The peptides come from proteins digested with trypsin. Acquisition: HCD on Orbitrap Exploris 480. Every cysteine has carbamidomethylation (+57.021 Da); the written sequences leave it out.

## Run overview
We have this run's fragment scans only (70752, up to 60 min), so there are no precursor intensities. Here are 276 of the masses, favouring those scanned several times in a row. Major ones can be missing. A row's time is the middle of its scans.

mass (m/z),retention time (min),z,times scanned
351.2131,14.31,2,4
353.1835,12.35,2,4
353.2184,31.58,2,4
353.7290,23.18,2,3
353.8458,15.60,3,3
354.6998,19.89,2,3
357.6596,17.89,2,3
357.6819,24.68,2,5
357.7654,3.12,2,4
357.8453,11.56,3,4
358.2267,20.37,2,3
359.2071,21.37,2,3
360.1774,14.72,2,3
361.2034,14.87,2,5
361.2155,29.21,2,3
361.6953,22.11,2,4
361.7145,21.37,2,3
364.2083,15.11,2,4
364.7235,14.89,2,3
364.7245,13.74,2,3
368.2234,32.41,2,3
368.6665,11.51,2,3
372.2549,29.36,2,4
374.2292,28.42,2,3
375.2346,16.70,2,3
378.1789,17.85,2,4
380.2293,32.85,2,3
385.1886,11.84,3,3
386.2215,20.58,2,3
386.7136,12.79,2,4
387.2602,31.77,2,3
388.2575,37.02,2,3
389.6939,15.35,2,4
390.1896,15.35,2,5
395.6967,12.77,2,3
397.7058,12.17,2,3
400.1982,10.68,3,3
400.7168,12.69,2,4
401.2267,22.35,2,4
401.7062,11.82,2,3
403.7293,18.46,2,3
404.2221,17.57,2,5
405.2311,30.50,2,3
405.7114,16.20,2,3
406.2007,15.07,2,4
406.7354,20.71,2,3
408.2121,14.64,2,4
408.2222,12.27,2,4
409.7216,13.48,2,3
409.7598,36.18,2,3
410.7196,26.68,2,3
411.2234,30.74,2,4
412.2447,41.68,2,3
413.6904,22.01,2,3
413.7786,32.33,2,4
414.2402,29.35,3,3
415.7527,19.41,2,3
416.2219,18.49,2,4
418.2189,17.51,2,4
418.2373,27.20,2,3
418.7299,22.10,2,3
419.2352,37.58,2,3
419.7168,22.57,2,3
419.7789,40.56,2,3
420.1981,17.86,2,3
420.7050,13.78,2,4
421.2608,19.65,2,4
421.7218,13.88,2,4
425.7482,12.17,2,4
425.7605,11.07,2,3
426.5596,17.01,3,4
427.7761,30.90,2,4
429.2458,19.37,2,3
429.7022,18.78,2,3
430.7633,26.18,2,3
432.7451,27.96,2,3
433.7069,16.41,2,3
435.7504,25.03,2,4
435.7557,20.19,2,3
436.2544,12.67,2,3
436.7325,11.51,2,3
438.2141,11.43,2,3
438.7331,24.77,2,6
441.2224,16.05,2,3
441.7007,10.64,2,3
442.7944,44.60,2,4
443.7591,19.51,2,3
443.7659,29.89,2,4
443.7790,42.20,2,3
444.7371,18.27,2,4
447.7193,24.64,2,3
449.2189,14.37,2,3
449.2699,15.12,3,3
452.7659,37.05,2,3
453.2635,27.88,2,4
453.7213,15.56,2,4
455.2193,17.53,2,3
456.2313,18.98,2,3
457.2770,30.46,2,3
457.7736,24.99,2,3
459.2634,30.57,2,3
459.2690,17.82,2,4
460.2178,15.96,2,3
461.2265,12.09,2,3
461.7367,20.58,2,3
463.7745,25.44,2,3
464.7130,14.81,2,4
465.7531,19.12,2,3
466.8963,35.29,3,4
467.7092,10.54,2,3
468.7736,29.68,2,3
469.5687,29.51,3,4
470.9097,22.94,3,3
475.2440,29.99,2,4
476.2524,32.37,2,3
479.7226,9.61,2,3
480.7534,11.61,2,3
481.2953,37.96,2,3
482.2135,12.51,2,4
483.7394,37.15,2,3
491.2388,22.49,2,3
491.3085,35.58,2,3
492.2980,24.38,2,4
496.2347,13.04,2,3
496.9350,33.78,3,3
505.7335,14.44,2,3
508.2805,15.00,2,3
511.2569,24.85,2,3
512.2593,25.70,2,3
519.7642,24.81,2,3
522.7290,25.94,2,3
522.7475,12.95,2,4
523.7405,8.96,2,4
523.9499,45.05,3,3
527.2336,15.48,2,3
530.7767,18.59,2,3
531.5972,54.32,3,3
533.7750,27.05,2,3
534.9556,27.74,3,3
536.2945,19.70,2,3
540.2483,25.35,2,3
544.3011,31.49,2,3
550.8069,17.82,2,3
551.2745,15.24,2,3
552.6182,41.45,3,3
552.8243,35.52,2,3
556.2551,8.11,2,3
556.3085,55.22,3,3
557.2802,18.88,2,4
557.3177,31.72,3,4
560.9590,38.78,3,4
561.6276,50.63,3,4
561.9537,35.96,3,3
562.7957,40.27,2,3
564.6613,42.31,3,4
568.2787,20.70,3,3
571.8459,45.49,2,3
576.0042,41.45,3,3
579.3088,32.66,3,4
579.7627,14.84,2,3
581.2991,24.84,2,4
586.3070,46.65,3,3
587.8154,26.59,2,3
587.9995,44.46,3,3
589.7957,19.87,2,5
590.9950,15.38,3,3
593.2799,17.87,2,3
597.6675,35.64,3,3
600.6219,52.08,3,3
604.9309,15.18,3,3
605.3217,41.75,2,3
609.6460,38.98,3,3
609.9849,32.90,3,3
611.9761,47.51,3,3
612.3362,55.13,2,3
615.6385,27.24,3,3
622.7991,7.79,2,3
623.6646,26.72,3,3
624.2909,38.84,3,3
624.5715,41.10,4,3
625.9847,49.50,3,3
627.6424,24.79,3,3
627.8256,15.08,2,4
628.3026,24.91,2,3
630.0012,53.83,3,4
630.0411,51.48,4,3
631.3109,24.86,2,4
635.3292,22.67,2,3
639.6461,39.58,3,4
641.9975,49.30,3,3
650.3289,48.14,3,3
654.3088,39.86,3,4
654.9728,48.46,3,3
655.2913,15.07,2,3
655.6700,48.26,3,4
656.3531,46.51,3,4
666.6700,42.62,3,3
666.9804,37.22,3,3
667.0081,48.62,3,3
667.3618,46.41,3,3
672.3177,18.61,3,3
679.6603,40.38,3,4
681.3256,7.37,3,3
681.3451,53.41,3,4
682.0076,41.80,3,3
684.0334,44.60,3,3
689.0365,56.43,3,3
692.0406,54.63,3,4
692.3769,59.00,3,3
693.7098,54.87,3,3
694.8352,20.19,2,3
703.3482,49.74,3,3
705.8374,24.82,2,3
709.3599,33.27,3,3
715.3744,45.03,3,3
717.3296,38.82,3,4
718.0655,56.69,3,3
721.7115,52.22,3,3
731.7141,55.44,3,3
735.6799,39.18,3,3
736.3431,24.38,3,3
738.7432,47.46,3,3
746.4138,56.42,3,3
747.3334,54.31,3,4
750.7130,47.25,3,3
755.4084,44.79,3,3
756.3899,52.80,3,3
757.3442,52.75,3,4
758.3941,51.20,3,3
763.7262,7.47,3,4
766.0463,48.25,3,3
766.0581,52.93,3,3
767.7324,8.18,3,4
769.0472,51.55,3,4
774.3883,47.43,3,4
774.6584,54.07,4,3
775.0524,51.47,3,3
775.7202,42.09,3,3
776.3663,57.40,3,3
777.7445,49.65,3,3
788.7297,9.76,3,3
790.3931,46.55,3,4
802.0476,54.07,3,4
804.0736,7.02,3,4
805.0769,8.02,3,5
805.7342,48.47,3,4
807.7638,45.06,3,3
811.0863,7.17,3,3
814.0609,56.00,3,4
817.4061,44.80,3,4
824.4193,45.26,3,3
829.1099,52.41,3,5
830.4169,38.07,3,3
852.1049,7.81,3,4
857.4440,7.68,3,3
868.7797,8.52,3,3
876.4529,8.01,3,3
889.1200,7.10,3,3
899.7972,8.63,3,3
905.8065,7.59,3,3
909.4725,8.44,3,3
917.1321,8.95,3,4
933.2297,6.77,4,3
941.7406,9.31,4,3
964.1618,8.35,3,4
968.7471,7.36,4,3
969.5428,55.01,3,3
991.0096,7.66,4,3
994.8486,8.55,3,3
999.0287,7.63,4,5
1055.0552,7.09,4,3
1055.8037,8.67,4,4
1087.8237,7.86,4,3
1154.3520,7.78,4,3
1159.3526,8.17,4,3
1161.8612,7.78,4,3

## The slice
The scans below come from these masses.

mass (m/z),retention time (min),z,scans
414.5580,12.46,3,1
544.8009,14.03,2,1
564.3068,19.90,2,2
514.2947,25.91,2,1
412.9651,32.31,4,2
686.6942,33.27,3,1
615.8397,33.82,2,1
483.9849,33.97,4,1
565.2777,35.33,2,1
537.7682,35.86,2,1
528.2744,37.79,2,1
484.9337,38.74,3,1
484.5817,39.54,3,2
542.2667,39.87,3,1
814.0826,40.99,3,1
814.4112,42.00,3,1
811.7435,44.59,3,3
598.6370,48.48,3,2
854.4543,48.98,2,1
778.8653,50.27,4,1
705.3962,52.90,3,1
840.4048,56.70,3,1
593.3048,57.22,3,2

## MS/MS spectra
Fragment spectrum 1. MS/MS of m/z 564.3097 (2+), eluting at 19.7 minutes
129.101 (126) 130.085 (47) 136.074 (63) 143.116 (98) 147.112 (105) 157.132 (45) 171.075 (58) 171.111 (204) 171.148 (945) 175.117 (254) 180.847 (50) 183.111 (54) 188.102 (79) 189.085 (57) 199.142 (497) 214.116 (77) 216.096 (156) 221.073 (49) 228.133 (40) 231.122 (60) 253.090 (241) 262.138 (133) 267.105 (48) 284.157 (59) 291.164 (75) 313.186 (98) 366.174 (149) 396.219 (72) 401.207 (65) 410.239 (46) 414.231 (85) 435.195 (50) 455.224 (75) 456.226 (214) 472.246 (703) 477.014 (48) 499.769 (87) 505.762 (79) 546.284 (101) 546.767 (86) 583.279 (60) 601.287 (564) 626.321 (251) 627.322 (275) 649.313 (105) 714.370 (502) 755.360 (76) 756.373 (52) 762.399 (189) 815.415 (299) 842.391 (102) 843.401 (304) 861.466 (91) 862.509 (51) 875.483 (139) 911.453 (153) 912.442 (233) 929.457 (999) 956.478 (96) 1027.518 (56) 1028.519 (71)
Candidate: VVNTLEPAER
Chance of being right: 0.90
Marked peaks: y8 at 929.457, a2 at 171.148, y4 at 472.246, y5 at 601.287, y6 at 714.370, b2 at 199.142, y7 at 815.415, y1 at 175.117, y8-H2O(2+) at 456.226, int(NT) at 216.096, y8-H2O at 911.453, b3 at 313.186, b4 at 414.231, int(NT-CO) at 188.102, y9-H2O(2+) at 505.762, int(VN) at 214.116, y4-NH3 at 455.224, b4-H2O at 396.219, y9 at 1028.519, y5-H2O at 583.279

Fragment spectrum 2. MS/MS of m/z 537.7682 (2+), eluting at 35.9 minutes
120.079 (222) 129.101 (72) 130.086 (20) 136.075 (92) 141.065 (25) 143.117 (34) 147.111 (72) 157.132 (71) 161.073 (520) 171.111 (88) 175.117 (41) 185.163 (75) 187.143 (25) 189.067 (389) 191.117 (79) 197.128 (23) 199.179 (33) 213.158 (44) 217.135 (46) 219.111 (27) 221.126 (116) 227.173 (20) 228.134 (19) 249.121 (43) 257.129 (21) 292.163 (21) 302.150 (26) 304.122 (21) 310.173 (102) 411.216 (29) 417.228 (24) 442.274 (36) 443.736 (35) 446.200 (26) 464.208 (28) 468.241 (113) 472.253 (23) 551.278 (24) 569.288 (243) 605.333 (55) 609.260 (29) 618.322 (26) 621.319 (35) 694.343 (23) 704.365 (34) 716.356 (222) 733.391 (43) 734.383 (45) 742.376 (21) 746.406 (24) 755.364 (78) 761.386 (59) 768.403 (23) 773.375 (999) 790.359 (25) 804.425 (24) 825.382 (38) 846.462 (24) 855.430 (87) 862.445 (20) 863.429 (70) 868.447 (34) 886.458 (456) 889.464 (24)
Candidate: GMLGFTGTYK
Chance of being right: 0.99
Marked peaks: y7 at 773.375, a2 at 161.073, y8 at 886.458, b2 at 189.067, y5 at 569.288, Imm-F at 120.079, y6 at 716.356, int(FT-CO) at 221.126, y4 at 468.241, y2 at 310.173, Imm-Y at 136.075, int(LG) at 171.111, y7-H2O at 755.364, y1-H2O at 129.101, y1 at 147.111, int(FT) at 249.121, y8(2+) at 443.736, y8-H2O at 868.447, int(LG-CO) at 143.117, y3 at 411.216, b3 at 302.150, y5-H2O at 551.278, y2-H2O at 292.163, y1-NH3 at 130.086

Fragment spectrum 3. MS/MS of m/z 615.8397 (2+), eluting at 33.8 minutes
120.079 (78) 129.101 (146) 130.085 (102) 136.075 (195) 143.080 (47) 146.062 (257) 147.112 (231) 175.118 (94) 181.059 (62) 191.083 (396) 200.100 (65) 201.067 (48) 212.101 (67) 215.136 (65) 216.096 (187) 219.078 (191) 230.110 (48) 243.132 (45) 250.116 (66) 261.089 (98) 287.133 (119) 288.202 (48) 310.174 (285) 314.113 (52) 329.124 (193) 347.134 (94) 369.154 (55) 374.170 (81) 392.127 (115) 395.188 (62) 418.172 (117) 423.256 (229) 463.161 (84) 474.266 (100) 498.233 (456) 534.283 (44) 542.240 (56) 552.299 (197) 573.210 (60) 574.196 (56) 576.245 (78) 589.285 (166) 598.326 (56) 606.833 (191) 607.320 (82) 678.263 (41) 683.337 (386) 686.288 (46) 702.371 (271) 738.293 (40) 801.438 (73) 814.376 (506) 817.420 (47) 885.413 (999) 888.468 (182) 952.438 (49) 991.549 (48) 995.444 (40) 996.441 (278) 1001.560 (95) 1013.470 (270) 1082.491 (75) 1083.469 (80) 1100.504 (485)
Candidate: QTLSVLN(+0.98)GEIR
Chance of being right: 0.90
Marked peaks: y6 at 702.371, precursor-H2O(2+) at 606.833, y8 at 888.468, y5 at 589.285, y4 at 474.266, y9 at 1001.560, y1 at 175.118, precursor-NH3(2+) at 607.320, y7 at 801.438, b2-H2O at 212.101, y2 at 288.202, b2 at 230.110

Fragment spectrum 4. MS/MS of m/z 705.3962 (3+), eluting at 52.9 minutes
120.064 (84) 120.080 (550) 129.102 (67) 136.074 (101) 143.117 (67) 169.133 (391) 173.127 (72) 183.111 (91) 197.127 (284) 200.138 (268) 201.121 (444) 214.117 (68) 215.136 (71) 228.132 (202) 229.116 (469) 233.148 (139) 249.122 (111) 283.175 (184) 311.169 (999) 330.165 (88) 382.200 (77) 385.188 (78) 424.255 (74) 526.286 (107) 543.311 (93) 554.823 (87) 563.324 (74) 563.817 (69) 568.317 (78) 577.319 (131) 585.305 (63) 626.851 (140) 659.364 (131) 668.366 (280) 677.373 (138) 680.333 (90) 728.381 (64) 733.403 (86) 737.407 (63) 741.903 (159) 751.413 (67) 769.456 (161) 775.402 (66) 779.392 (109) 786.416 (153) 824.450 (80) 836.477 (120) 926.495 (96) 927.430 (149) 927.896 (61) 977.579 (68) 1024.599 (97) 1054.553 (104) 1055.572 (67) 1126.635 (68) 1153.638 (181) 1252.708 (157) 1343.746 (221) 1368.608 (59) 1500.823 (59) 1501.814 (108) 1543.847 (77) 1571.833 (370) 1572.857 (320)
Candidate: VETGILRPGMVVTFAPVNIT
Chance of being right: 0.99
Marked peaks: int(PVN) at 311.169, Imm-F at 120.080, b2 at 229.116, a2 at 201.121, int(PV-CO) at 169.133, b15 at 1571.833, int(PV) at 197.127, b13-H2O(2+) at 668.366, int(NI-CO) at 200.138, int(NI) at 228.132, b11 at 1153.638, b7 at 769.456, b14-H2O(2+) at 741.903, b12 at 1252.708, b15(2+) at 786.416, b12(2+) at 626.851, y2 at 233.148, b13(2+) at 677.373, b11(2+) at 577.319, int(TF) at 249.122, y14 at 1501.814, y5-NH3 at 526.286, b10 at 1054.553, y5 at 543.311, b3 at 330.165, y1 at 120.064, int(PGMV) at 385.188, b11-H2O(2+) at 568.317, a15 at 1543.847, int(PVNI) at 424.255, y2-H2O at 215.136, int(VN) at 214.117, y14(2+) at 751.413, int(PGMVVT) at 585.305, b14 at 1500.823

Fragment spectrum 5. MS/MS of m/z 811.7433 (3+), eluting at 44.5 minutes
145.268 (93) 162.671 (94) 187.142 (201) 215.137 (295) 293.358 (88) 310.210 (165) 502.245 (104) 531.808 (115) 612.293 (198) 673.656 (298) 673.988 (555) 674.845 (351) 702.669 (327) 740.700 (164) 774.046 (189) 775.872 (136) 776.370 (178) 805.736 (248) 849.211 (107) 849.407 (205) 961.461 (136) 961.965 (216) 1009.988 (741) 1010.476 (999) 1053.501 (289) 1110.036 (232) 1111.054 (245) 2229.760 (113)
Candidate: LTLSPSHFSDGNDRFE(+14.02)ALLSGR
Chance of being right: 0.15
Not ruled out: LTLSPSHFSDGNDR(+14.02)FEALLSGR (prob. 0.15); LTLSPSHFSDGND(+14.02)RFEALLSGR (prob. 0.05)
Marked peaks (first sequence): y18(2+) at 1009.988, y12(2+) at 674.845, y19(3+) at 702.669, b2 at 215.137, y19(2+) at 1053.501, precursor-H2O(3+) at 805.736, y20(2+) at 1110.036, y17(2+) 13C at 961.965, y15(2+) at 849.407, a2 at 187.142, y21(3+) at 774.046, y14(2+) 13C at 776.370, b3-H2O at 310.210, y14(2+) at 775.872, y17(2+) at 961.461, y9(2+) at 531.808

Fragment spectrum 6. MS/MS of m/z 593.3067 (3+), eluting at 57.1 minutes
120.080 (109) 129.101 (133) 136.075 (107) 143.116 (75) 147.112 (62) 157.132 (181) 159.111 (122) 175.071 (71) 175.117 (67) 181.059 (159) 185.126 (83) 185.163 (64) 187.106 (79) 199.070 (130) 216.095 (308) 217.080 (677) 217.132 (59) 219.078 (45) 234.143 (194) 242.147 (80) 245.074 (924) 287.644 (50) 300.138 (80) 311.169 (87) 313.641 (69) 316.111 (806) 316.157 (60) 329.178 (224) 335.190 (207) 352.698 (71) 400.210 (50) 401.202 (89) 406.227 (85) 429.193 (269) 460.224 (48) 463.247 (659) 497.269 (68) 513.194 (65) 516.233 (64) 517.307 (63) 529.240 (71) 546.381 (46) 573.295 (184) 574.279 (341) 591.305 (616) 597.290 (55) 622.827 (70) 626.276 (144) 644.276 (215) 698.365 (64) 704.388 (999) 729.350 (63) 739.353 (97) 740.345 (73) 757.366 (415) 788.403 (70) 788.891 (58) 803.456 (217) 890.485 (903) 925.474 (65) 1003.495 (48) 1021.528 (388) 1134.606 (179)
Candidate: N(+0.98)EAISQLMSVIQGATSK
Chance of being right: 0.98
Marked peaks: y7 at 704.388, b2 at 245.074, y9 at 890.485, b3 at 316.111, a2 at 217.080, y5 at 463.247, y6 at 591.305, b7 at 757.366, y10 at 1021.528, y6-NH3 at 574.279, int(SQ) at 216.095, b4 at 429.193, int(ISQ) at 329.178, y8 at 803.456, y3 at 335.190, y2 at 234.143, y6-H2O at 573.295, int(AI-CO) at 157.132, y11 at 1134.606, b6-H2O at 626.276, y1-H2O at 129.101, int(SV-CO) at 159.111, b7-H2O at 739.353, a4 at 401.202, int(ISQ-H2O) at 311.169, y4 at 406.227, int(AI) at 185.126, int(QL) at 242.147, int(SV) at 187.106, b7-NH3 at 740.345, y7(2+) at 352.698, y12-H2O(2+) at 622.827, y1 at 147.112, y6-NH3(2+) at 287.644, int(MS) at 219.078

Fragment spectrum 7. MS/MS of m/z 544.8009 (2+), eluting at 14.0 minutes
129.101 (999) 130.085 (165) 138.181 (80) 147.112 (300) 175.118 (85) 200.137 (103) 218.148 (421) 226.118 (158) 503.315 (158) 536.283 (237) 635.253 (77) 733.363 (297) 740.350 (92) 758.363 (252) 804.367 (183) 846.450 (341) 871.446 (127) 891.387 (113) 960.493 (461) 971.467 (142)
Candidate: KNLDDATIAK
Chance of being right: 0.99
Marked peaks: y1-H2O at 129.101, y9 at 960.493, y2 at 218.148, y8 at 846.450, y1 at 147.112, y7 at 733.363, b7 at 758.363, precursor-NH3(2+) at 536.283, y1-NH3 at 130.085, b2-NH3 at 226.118, y5 at 503.315, b8 at 871.446, y2-H2O at 200.137, b7-H2O at 740.350

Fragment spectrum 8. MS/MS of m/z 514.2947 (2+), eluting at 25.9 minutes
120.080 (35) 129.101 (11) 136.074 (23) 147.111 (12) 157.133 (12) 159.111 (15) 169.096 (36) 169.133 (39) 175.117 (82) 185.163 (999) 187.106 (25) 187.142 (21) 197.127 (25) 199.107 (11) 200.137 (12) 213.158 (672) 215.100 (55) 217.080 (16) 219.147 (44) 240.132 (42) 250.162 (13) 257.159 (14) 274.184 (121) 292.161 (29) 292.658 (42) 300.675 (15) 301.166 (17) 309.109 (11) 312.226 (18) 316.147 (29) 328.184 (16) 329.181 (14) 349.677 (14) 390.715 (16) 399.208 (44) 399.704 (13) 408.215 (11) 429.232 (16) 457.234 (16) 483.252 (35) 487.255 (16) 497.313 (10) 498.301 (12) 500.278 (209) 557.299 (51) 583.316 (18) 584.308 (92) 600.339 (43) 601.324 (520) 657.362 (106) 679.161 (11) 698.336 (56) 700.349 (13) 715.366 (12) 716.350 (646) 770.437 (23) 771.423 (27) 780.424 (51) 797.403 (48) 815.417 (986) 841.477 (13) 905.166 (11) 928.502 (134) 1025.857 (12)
Candidate: VLVDTPEVR
Chance of being right: 0.99
Marked peaks: a2 at 185.163, y7 at 815.417, b2 at 213.158, y6 at 716.350, y5 at 601.324, y4 at 500.278, y8 at 928.502, y2 at 274.184, y1 at 175.117, y6-H2O at 698.336, int(VD) at 215.100, y7-H2O at 797.403, y7-H2O(2+) at 399.208, y4-NH3 at 483.252, y5-H2O(2+) at 292.161, int(VDT) at 316.147, int(VD-CO) at 187.106, b3 at 312.226, y5-H2O at 583.316, y5(2+) at 301.166, int(LVD) at 328.184, int(DT) at 217.080, int(LVDT) at 429.232, y6-H2O(2+) at 349.677, y2-NH3 at 257.159, y7(2+) at 408.215, int(TP) at 199.107

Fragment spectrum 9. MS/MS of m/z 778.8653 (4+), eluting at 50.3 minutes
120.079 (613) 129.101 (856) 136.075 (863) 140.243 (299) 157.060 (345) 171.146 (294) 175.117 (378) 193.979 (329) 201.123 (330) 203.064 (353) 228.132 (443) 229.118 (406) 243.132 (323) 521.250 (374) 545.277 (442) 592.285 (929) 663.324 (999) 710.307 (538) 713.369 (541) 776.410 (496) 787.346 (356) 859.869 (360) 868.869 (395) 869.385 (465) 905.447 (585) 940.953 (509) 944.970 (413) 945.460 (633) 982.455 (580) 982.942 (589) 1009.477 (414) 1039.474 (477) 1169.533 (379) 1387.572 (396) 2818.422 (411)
Candidate: KYIHCSSPDTTEPGYINIMELAASVCR
Chance of being right: 0.90
Marked peaks: y6 at 663.324, y5 at 592.285, Imm-Y at 136.075, y8 at 905.447, b17(2+) at 982.455, b12(2+) at 710.307, y7 at 776.410, int(IN) at 228.132, b15(2+) at 868.869, y1 at 175.117, y4 at 521.250, b15-H2O(2+) at 859.869, b14(2+) at 787.346, int(EL) at 243.132

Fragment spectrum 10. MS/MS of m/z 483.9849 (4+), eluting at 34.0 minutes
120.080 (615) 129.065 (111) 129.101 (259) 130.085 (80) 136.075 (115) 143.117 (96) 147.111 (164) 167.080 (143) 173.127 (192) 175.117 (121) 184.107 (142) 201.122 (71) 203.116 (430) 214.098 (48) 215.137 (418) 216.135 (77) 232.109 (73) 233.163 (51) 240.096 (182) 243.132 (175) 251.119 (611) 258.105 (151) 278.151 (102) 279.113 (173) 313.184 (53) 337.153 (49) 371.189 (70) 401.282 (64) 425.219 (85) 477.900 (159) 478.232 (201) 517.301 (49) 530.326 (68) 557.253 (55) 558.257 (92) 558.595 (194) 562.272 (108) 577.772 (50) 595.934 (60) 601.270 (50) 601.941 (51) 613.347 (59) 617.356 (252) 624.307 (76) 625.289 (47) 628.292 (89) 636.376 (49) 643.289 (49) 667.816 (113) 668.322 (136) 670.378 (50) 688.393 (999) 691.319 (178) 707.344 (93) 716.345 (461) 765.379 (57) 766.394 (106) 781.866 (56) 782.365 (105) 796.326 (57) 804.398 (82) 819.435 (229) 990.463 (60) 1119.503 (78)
Candidate: LEQMPSKEDAIEHFMK
Chance of being right: 0.99
Marked peaks: Imm-F at 120.080, y12(2+) at 716.345, a2 at 215.137, y1-H2O at 129.101, y12(3+) 13C at 478.232, y5 at 691.319, b2 at 243.132, y1 at 147.111, y12(3+) at 477.900, y11(2+) 13C at 668.322, y11(2+) at 667.816, y4 at 562.272, y2 at 278.151, y12-H2O(2+) at 707.344, int(PSKEDA) at 628.292, y3 at 425.219, y6 at 804.398, y1-NH3 at 130.085, y9 at 1119.503, y10(2+) at 624.307, b3 at 371.189, y8 at 990.463, y13(2+) at 781.866, int(PSKED) at 557.253, int(PSK) at 313.184, y5-H2O(2+) at 337.153

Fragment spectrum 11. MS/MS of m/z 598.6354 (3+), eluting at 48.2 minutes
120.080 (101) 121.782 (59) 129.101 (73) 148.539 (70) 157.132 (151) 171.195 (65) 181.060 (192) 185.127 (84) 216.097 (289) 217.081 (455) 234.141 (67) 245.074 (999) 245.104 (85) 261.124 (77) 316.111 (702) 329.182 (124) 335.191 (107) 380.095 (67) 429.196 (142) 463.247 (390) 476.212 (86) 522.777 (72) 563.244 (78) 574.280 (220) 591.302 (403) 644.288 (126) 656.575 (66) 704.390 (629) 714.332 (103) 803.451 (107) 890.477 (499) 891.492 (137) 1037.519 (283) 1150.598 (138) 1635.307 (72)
Against scan 6, the neutral mass is about 15.99 Da heavier. Shared peaks include that scan's b4, y2, y3, y5, y6, y7, y8 and y9. Shifted by that mass: scan 6's y10 to 1037.519, y11 to 1150.598.
Candidate: N(+0.98)EAISQLM(+15.99)SVIQGATSK
Chance of being right: 0.95
Marked peaks: b2 at 245.074, b3 at 316.111, y7 at 704.390, y9 at 890.477, a2 at 217.081, y6 at 591.302, y5 at 463.247, int(SQ) at 216.097, y10 at 1037.519, y6-NH3 at 574.280, int(AI-CO) at 157.132, b4 at 429.196, y11 at 1150.598, b6 at 644.288, y3 at 335.191, y8 at 803.451, int(SQLM(+15.99)) at 476.212, int(AI) at 185.127, int(LM(+15.99)) at 261.124, y1-H2O at 129.101, y2 at 234.141

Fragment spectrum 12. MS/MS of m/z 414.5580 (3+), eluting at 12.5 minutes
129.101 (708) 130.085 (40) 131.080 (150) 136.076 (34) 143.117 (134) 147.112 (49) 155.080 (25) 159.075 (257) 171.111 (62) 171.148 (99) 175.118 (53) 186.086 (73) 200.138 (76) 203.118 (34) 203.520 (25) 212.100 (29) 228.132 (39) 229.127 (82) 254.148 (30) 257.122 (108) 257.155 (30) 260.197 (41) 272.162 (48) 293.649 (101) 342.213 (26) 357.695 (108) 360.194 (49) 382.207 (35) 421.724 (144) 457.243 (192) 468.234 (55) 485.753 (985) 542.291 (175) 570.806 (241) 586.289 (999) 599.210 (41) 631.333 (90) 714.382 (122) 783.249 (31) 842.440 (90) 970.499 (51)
Candidate: TGLGAGAKPEQGR
Chance of being right: 0.99
Marked peaks: y5 at 586.289, y10(2+) at 485.753, b2 at 159.075, y12(2+) at 570.806, y11(2+) at 542.291, a2 at 131.080, y8(2+) at 421.724, int(GL-CO) at 143.117, y6 at 714.382, int(GAGA) at 257.122, y6(2+) at 357.695, y5(2+) at 293.649, y8 at 842.440, int(AK) at 200.138, int(QG) at 186.086, int(GL) at 171.111, y1 at 175.118, y10 at 970.499, y3 at 360.194, b3 at 272.162, int(GLG) at 228.132, b5-H2O at 382.207, b3-H2O at 254.148

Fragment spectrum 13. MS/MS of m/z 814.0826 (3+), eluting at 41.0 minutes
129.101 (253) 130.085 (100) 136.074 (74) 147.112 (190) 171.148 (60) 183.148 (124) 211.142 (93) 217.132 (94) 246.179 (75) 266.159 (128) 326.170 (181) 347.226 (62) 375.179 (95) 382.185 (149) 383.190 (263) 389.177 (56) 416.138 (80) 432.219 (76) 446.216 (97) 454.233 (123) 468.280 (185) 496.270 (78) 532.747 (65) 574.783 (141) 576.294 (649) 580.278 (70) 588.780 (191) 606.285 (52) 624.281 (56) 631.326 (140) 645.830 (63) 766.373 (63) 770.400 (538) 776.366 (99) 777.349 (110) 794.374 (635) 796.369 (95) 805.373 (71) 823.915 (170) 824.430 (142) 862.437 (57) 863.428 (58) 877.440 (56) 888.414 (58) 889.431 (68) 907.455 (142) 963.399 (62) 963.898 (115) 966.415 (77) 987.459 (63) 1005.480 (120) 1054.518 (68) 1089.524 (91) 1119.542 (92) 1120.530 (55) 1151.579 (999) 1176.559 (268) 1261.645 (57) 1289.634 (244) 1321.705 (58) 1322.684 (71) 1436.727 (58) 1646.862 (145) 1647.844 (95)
Candidate: HKDENGIPLDGIPFHPYYTVK
Chance of being right: 0.99
Marked peaks: y9 at 1151.579, y9(2+) at 576.294, b7 at 794.374, y6 at 770.400, b11 at 1176.559, int(PLDG) at 383.190, y1-H2O at 129.101, b12 at 1289.634, b11(2+) at 588.780, y1 at 147.112, int(PLD) at 326.170, y14(2+) at 823.915, int(PFH) at 382.185, y14 at 1646.862, y7 at 907.455, b2 at 266.159, int(IP-CO) at 183.148, y7(2+) at 454.233, b7-NH3 at 777.349, y1-NH3 at 130.085, b7-H2O at 776.366, b8(2+) at 446.216, int(IP) at 211.142, b10 at 1119.542, b19-NH3(2+) at 1089.524, int(DENG) at 416.138, int(PLDGI) at 496.270, y2 at 246.179, Imm-Y at 136.074, b11-NH3(2+) at 580.278, y8 at 1054.518, a7 at 766.373, y3 at 347.226, y11 at 1321.705, y12 at 1436.727, a12 at 1261.645, b7-NH3(2+) at 389.177

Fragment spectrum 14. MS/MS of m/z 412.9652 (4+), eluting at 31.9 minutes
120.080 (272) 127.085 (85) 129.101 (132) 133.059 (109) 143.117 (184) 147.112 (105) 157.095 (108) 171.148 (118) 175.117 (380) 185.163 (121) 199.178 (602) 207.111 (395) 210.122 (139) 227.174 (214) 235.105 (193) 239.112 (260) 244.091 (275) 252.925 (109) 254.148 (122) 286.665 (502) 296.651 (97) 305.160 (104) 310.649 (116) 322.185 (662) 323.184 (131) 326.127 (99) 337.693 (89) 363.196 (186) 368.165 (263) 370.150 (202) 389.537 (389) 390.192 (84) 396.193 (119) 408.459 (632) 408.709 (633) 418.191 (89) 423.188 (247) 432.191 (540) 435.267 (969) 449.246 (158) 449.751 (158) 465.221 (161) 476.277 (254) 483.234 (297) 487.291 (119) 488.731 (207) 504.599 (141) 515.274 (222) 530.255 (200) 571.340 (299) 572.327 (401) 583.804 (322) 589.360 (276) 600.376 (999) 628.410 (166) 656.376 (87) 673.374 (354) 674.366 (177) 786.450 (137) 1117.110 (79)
Candidate: HTMIHDQITHLFR
Chance of being right: 0.99
Marked peaks: y3 at 435.267, y2 at 322.185, precursor-NH3(4+) at 408.709, precursor-H2O(4+) at 408.459, b7(2+) at 432.191, y4(2+) at 286.665, y4 at 572.327, y9(3+) at 389.537, y1 at 175.117, y5 at 673.374, y9(2+) at 583.804, b4 at 483.234, int(DQ) at 244.091, Imm-F at 120.080, b6(2+) at 368.165, b2 at 239.112, b7-H2O(2+) at 423.188, y8(2+) at 515.274, b8(2+) at 488.731, b3 at 370.150, b9-H2O(2+) at 530.255, b4-H2O at 465.221, y7-NH3(2+) 13C at 449.751, y7-NH3(2+) at 449.246, y12(3+) at 504.599, y6 at 786.450, b5(2+) at 310.649, y2-NH3 at 305.160

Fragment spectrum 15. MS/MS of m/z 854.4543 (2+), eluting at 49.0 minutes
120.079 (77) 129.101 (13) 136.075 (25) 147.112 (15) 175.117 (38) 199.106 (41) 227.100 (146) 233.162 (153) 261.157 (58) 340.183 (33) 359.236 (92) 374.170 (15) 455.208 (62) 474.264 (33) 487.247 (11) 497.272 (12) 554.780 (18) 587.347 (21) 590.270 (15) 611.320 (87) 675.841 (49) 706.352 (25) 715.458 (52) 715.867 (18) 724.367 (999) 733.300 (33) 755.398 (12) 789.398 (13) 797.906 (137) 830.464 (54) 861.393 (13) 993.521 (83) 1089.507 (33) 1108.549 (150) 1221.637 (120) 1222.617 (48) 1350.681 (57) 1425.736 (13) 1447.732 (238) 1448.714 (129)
Candidate: IFPEIDYDKIDALR
Chance of being right: 0.99
Marked peaks: y12(2+) at 724.367, y12 at 1447.732, a2 at 233.162, y9 at 1108.549, int(PE) at 227.100, y13(2+) at 797.906, y10 at 1221.637, y3 at 359.236, y10(2+) at 611.320, y8 at 993.521, Imm-F at 120.079, int(PEID) at 455.208, b2 at 261.157, y11 at 1350.681, y7 at 830.464, y11(2+) at 675.841, int(PE-CO) at 199.106, y1 at 175.117, int(PEIDYD) at 733.300, y4 at 474.264, int(PEI) at 340.183, Imm-Y at 136.075, y5 at 587.347, y9(2+) at 554.780, int(FPE) at 374.170, y13-NH3(2+) at 789.398, y8(2+) at 497.272, b4 at 487.247

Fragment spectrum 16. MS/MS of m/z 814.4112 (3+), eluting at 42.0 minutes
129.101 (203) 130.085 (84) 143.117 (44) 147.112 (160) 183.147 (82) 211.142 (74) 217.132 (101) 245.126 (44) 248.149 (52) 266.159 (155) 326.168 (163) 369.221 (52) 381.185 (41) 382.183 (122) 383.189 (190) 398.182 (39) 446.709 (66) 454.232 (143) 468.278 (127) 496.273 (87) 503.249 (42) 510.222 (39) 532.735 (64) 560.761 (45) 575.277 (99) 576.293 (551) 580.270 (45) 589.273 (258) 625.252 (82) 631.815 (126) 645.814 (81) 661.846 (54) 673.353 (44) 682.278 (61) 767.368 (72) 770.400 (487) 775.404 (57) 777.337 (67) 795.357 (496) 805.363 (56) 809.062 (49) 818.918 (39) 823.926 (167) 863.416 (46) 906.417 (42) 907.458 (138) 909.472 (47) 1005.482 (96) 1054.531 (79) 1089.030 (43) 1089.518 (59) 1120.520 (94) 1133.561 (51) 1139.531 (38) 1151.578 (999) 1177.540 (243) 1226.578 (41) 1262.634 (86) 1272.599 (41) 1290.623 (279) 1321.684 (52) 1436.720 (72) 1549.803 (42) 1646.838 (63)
Against scan 13, this peptide measures about 0.99 Da heavier. The peaks in common include that scan's y7(2+), y8, y9, y9(2+), y11, y12, y14 and y14(2+). Shifted by that mass, divided by the ion's charge: that scan's b7 to 795.357, b8(2+) to 446.709, b10 to 1120.520, b11 to 1177.540, b11(2+) to 589.273.
Candidate: HKDEN(+0.98)GIPLDGIPFHPYYTVK
Chance of being right: 0.95
Marked peaks: y9 at 1151.578, y9(2+) at 576.293, b7 at 795.357, y6 at 770.400, b12 at 1290.623, b11(2+) at 589.273, b11 at 1177.540, y1-H2O at 129.101, int(N(+0.98)GIP) at 383.189, y14(2+) at 823.926, int(PLD) at 326.168, y1 at 147.112, b2 at 266.159, y7(2+) at 454.232, y7 at 907.458, int(PFH) at 382.183, int(PF-CO) at 217.132, b9 at 1005.482, b10 at 1120.520, int(PLDGI) at 496.273, a12 at 1262.634, y1-NH3 at 130.085, b5 at 625.252, int(IP-CO) at 183.147, b12(2+) at 645.814, y8 at 1054.531, int(IP) at 211.142, y12 at 1436.720, b8(2+) at 446.709, y14 at 1646.838, b6 at 682.278, b19-H2O(2+) at 1089.518, y13(2+) at 775.404, int(PFHPYY) at 805.363, y11 at 1321.684, b2-H2O at 248.149, y9-H2O at 1133.561, b10(2+) at 560.761, b11-H2O(2+) at 580.270, int(PF) at 245.126, y5 at 673.353, y13 at 1549.803, b9(2+) at 503.249, b3 at 381.185, b12-H2O at 1272.599, b4 at 510.222, b7(2+) at 398.182, b20-NH3(2+) at 1139.531

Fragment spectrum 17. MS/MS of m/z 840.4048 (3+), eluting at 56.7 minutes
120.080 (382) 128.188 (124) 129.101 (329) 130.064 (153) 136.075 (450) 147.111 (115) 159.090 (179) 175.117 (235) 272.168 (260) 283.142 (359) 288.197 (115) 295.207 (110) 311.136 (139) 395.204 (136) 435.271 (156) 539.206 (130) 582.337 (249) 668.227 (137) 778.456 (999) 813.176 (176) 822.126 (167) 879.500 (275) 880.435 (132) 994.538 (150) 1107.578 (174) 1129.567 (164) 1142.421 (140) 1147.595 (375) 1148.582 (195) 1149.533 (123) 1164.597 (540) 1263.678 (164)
Candidate: FYTEEGNWDIVGNNTPVFFIR selected as M+1
Chance of being right: 0.95
Marked peaks: y6 at 778.456, y10 at 1164.597, Imm-Y at 136.075, Imm-F at 120.080, y10-NH3 at 1147.595, a2 at 283.142, y7 at 879.500, y4 at 582.337, y1 at 175.117, Imm-W at 159.090, y9 at 1107.578, y11 at 1263.678, y3 at 435.271, b9 at 1142.421, b2 at 311.136, y2 at 288.197

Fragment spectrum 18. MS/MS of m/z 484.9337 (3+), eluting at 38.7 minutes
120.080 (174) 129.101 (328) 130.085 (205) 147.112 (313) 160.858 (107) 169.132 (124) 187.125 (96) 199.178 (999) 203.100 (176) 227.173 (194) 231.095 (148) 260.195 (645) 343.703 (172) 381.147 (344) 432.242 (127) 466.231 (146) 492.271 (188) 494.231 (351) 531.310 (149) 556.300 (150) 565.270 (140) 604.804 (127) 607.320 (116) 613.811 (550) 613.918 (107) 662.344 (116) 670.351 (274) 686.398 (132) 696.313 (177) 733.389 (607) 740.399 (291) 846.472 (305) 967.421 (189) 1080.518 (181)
Candidate: LLDGAHIAMVGDLK
Chance of being right: 0.99
Marked peaks: a2 at 199.178, y2 at 260.195, y7 at 733.389, y12(2+) at 613.811, int(DGAH) at 381.147, y1-H2O at 129.101, y1 at 147.112, y8 at 846.472, y13(2+) at 670.351, y1-NH3 at 130.085, b2 at 227.173, y9(2+) at 492.271, y11(2+) at 556.300, y5 at 531.310, y12-H2O(2+) at 604.804, y4 at 432.242, b6 at 607.320, y6 at 662.344

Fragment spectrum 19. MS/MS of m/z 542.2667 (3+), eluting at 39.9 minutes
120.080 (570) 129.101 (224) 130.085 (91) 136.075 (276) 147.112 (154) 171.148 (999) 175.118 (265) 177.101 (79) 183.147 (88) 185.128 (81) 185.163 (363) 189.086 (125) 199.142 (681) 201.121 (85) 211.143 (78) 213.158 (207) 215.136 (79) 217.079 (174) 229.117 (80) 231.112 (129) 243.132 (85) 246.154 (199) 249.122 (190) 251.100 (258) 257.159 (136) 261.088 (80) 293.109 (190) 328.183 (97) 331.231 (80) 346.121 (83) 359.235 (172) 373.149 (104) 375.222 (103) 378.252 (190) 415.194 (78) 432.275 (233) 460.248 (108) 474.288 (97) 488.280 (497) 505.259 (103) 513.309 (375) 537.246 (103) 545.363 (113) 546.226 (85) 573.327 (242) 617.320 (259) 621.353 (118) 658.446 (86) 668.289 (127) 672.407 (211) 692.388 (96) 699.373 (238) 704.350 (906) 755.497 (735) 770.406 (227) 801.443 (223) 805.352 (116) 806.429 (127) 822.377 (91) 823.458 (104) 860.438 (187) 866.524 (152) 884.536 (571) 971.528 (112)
Candidate: VLYEMEGVSEELAR
Chance of being right: 0.99
Marked peaks: y6 at 704.350, y4 at 488.280, a2 at 185.163, Imm-Y at 136.075, y1 at 175.118, y5 at 617.320, b2 at 213.158, y2 at 246.154, y8 at 860.438, y3 at 359.235, b4 at 505.259, int(SEE) at 346.121
Probable second peptide in the scan: VVEPLITLAK, charge 2, m/z 541.84; its peaks: y1 at 147.112, b2 at 199.142, b3 at 328.183, y3 at 331.231, y4 at 432.275, y5 at 545.363, y6 at 658.446, y7 at 755.497, y8 at 884.536

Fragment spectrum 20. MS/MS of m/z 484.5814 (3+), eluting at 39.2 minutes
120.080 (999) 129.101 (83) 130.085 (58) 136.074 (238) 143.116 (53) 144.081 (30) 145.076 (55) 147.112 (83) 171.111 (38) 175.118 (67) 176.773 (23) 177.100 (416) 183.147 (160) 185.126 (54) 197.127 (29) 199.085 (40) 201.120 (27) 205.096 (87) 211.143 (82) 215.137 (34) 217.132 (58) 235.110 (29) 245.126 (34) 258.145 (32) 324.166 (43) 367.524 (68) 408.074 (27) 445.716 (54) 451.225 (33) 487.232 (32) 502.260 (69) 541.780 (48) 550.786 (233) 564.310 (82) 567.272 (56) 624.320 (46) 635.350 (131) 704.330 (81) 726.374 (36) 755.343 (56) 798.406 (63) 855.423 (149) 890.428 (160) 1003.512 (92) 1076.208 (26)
Candidate: GFFPLSVHYQEK
Chance of being right: 0.99
Marked peaks: Imm-F at 120.080, a2 at 177.100, Imm-Y at 136.074, y9(2+) at 550.786, int(PL-CO) at 183.147, y7 at 890.428, y8 at 1003.512, b2 at 205.096, y1-H2O at 129.101, y1 at 147.112, int(PL) at 211.143, y5 at 704.330, y8(2+) at 502.260, y9(3+) at 367.524, int(FP-CO) at 217.132, y1-NH3 at 130.085, y4 at 567.272, y7(2+) at 445.716, y9-H2O(2+) at 541.780, y10(2+) at 624.320, a3 at 324.166, int(FP) at 245.126, y2-H2O at 258.145, int(LS) at 201.120

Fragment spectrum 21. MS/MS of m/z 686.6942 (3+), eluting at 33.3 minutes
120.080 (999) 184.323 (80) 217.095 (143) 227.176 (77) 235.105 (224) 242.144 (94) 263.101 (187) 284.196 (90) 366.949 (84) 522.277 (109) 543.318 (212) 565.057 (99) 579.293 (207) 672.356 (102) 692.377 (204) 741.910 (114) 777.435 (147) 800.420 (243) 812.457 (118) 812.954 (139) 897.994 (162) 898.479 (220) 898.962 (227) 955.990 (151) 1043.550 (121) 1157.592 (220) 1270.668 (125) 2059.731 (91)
Candidate: FDGNAAVLLNN(+0.98)KQEPIGTR
Chance of being right: 0.90
Not ruled out: FDGNAAVLLN(+0.98)NKQEPIGTR (prob. 0.10)
Marked peaks (first sequence): Imm-F at 120.080, y7 at 800.420, a2 at 235.105, y17(2+) at 898.479, y10 at 1157.592, y5 at 543.318, y10(2+) at 579.293, y12(2+) at 692.377, b2 at 263.101, y18(2+) at 955.990, y14(2+) at 777.435, y15(2+) at 812.954, y11 at 1270.668, y9 at 1043.550, y13(2+) at 741.910, y9(2+) at 522.277, y6 at 672.356, int(AVL) at 284.196, int(LL) at 227.176

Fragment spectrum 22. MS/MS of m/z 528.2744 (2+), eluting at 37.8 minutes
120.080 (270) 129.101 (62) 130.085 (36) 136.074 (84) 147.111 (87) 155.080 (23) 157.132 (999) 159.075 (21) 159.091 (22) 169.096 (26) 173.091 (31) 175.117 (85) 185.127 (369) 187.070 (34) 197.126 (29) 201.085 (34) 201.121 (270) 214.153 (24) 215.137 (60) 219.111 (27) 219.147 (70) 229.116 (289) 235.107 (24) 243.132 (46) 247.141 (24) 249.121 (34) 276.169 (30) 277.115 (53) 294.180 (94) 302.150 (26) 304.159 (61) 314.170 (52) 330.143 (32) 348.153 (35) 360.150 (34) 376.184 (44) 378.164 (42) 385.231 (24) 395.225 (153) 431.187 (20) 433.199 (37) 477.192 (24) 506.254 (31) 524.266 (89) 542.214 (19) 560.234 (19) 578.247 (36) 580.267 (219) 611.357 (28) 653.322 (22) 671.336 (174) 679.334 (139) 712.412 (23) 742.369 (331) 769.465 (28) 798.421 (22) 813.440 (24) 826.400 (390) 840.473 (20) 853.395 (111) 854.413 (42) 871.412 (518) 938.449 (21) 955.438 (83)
Candidate: ALEAFETFK
Chance of being right: 0.99
Marked peaks: a2 at 157.132, y7 at 871.412, b2 at 185.127, y6 at 742.369, Imm-F at 120.080, y5 at 671.336, y3 at 395.225, y7-H2O at 853.395, y2 at 294.180, y4 at 524.266, y1 at 147.111, y1-H2O at 129.101, int(LE-CO) at 215.137, int(FE) at 277.115, b3 at 314.170, int(LE) at 243.132, int(FET) at 378.164, y1-NH3 at 130.085, int(EAF) at 348.153, int(FET-H2O) at 360.150, int(EA) at 201.085, int(TF) at 249.121, int(EAF-H2O) at 330.143, int(EA-CO) at 173.091, y4-H2O at 506.254, y2-H2O at 276.169, int(AF) at 219.111, int(EAFE) at 477.192, y5-H2O at 653.322

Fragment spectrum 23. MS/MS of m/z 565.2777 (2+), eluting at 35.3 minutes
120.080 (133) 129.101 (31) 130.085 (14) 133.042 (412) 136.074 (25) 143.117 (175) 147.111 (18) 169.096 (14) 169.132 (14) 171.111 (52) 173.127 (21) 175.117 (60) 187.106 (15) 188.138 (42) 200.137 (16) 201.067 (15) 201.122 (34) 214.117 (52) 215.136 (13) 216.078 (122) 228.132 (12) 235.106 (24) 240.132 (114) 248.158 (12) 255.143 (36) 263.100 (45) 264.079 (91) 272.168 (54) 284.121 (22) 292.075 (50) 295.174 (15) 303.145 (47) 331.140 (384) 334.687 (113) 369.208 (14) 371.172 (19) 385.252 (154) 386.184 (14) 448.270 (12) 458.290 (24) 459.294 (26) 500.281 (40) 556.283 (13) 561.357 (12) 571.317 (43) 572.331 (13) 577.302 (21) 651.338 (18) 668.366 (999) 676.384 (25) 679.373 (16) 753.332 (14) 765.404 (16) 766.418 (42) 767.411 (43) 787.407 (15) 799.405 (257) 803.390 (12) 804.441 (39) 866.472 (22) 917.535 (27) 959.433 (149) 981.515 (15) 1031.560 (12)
Candidate: GLCMPADLPR
Chance of being right: 0.99
Marked peaks: y6 at 668.366, Imm-C(cam) at 133.042, b3 at 331.140, y7 at 799.405, a2 at 143.117, y3 at 385.252, y8 at 959.433, y6(2+) at 334.687, int(CM-CO) at 264.079, y1 at 175.117, y2 at 272.168, b2 at 171.111, int(CM) at 292.075, a3 at 303.145, y5 at 571.317, y4 at 500.281, y2-NH3 at 255.143, int(PAD) at 284.121, y6-NH3 at 651.338, int(PA) at 169.096
Probable second peptide in the scan: VNIQDLSLTK, charge 2, m/z 565.82; its peaks: y1 at 147.111, b2 at 214.117, y2 at 248.158, y4 at 448.270, y5 at 561.357, y6 at 676.384, y7 at 804.441, y9 at 1031.560

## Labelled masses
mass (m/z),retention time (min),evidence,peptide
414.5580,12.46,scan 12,TGLGAGAKPEQGR
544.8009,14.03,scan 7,KNLDDATIAK
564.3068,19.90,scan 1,VVNTLEPAER
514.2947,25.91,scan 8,VLVDTPEVR
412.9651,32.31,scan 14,HTMIHDQITHLFR
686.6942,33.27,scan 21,FDGNAAVLLNN(+0.98)KQEPIGTR (site uncertain)
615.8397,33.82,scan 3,QTLSVLN(+0.98)GEIR
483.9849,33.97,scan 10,LEQMPSKEDAIEHFMK
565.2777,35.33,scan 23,GLCMPADLPR
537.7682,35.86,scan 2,GMLGFTGTYK
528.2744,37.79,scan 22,ALEAFETFK
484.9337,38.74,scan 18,LLDGAHIAMVGDLK
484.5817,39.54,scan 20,GFFPLSVHYQEK
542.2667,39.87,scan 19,VLYEMEGVSEELAR
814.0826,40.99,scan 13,HKDENGIPLDGIPFHPYYTVK
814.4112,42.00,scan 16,HKDEN(+0.98)GIPLDGIPFHPYYTVK
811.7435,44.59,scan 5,LTLSPSHFSDGNDRFE(+14.02)ALLSGR (only a guess)
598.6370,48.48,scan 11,N(+0.98)EAISQLM(+15.99)SVIQGATSK
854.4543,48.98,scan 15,IFPEIDYDKIDALR
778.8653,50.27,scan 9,KYIHCSSPDTTEPGYINIMELAASVCR
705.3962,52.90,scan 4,VETGILRPGMVVTFAPVNIT
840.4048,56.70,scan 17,FYTEEGNWDIVGNNTPVFFIR selected as M+1
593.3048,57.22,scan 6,N(+0.98)EAISQLMSVIQGATSK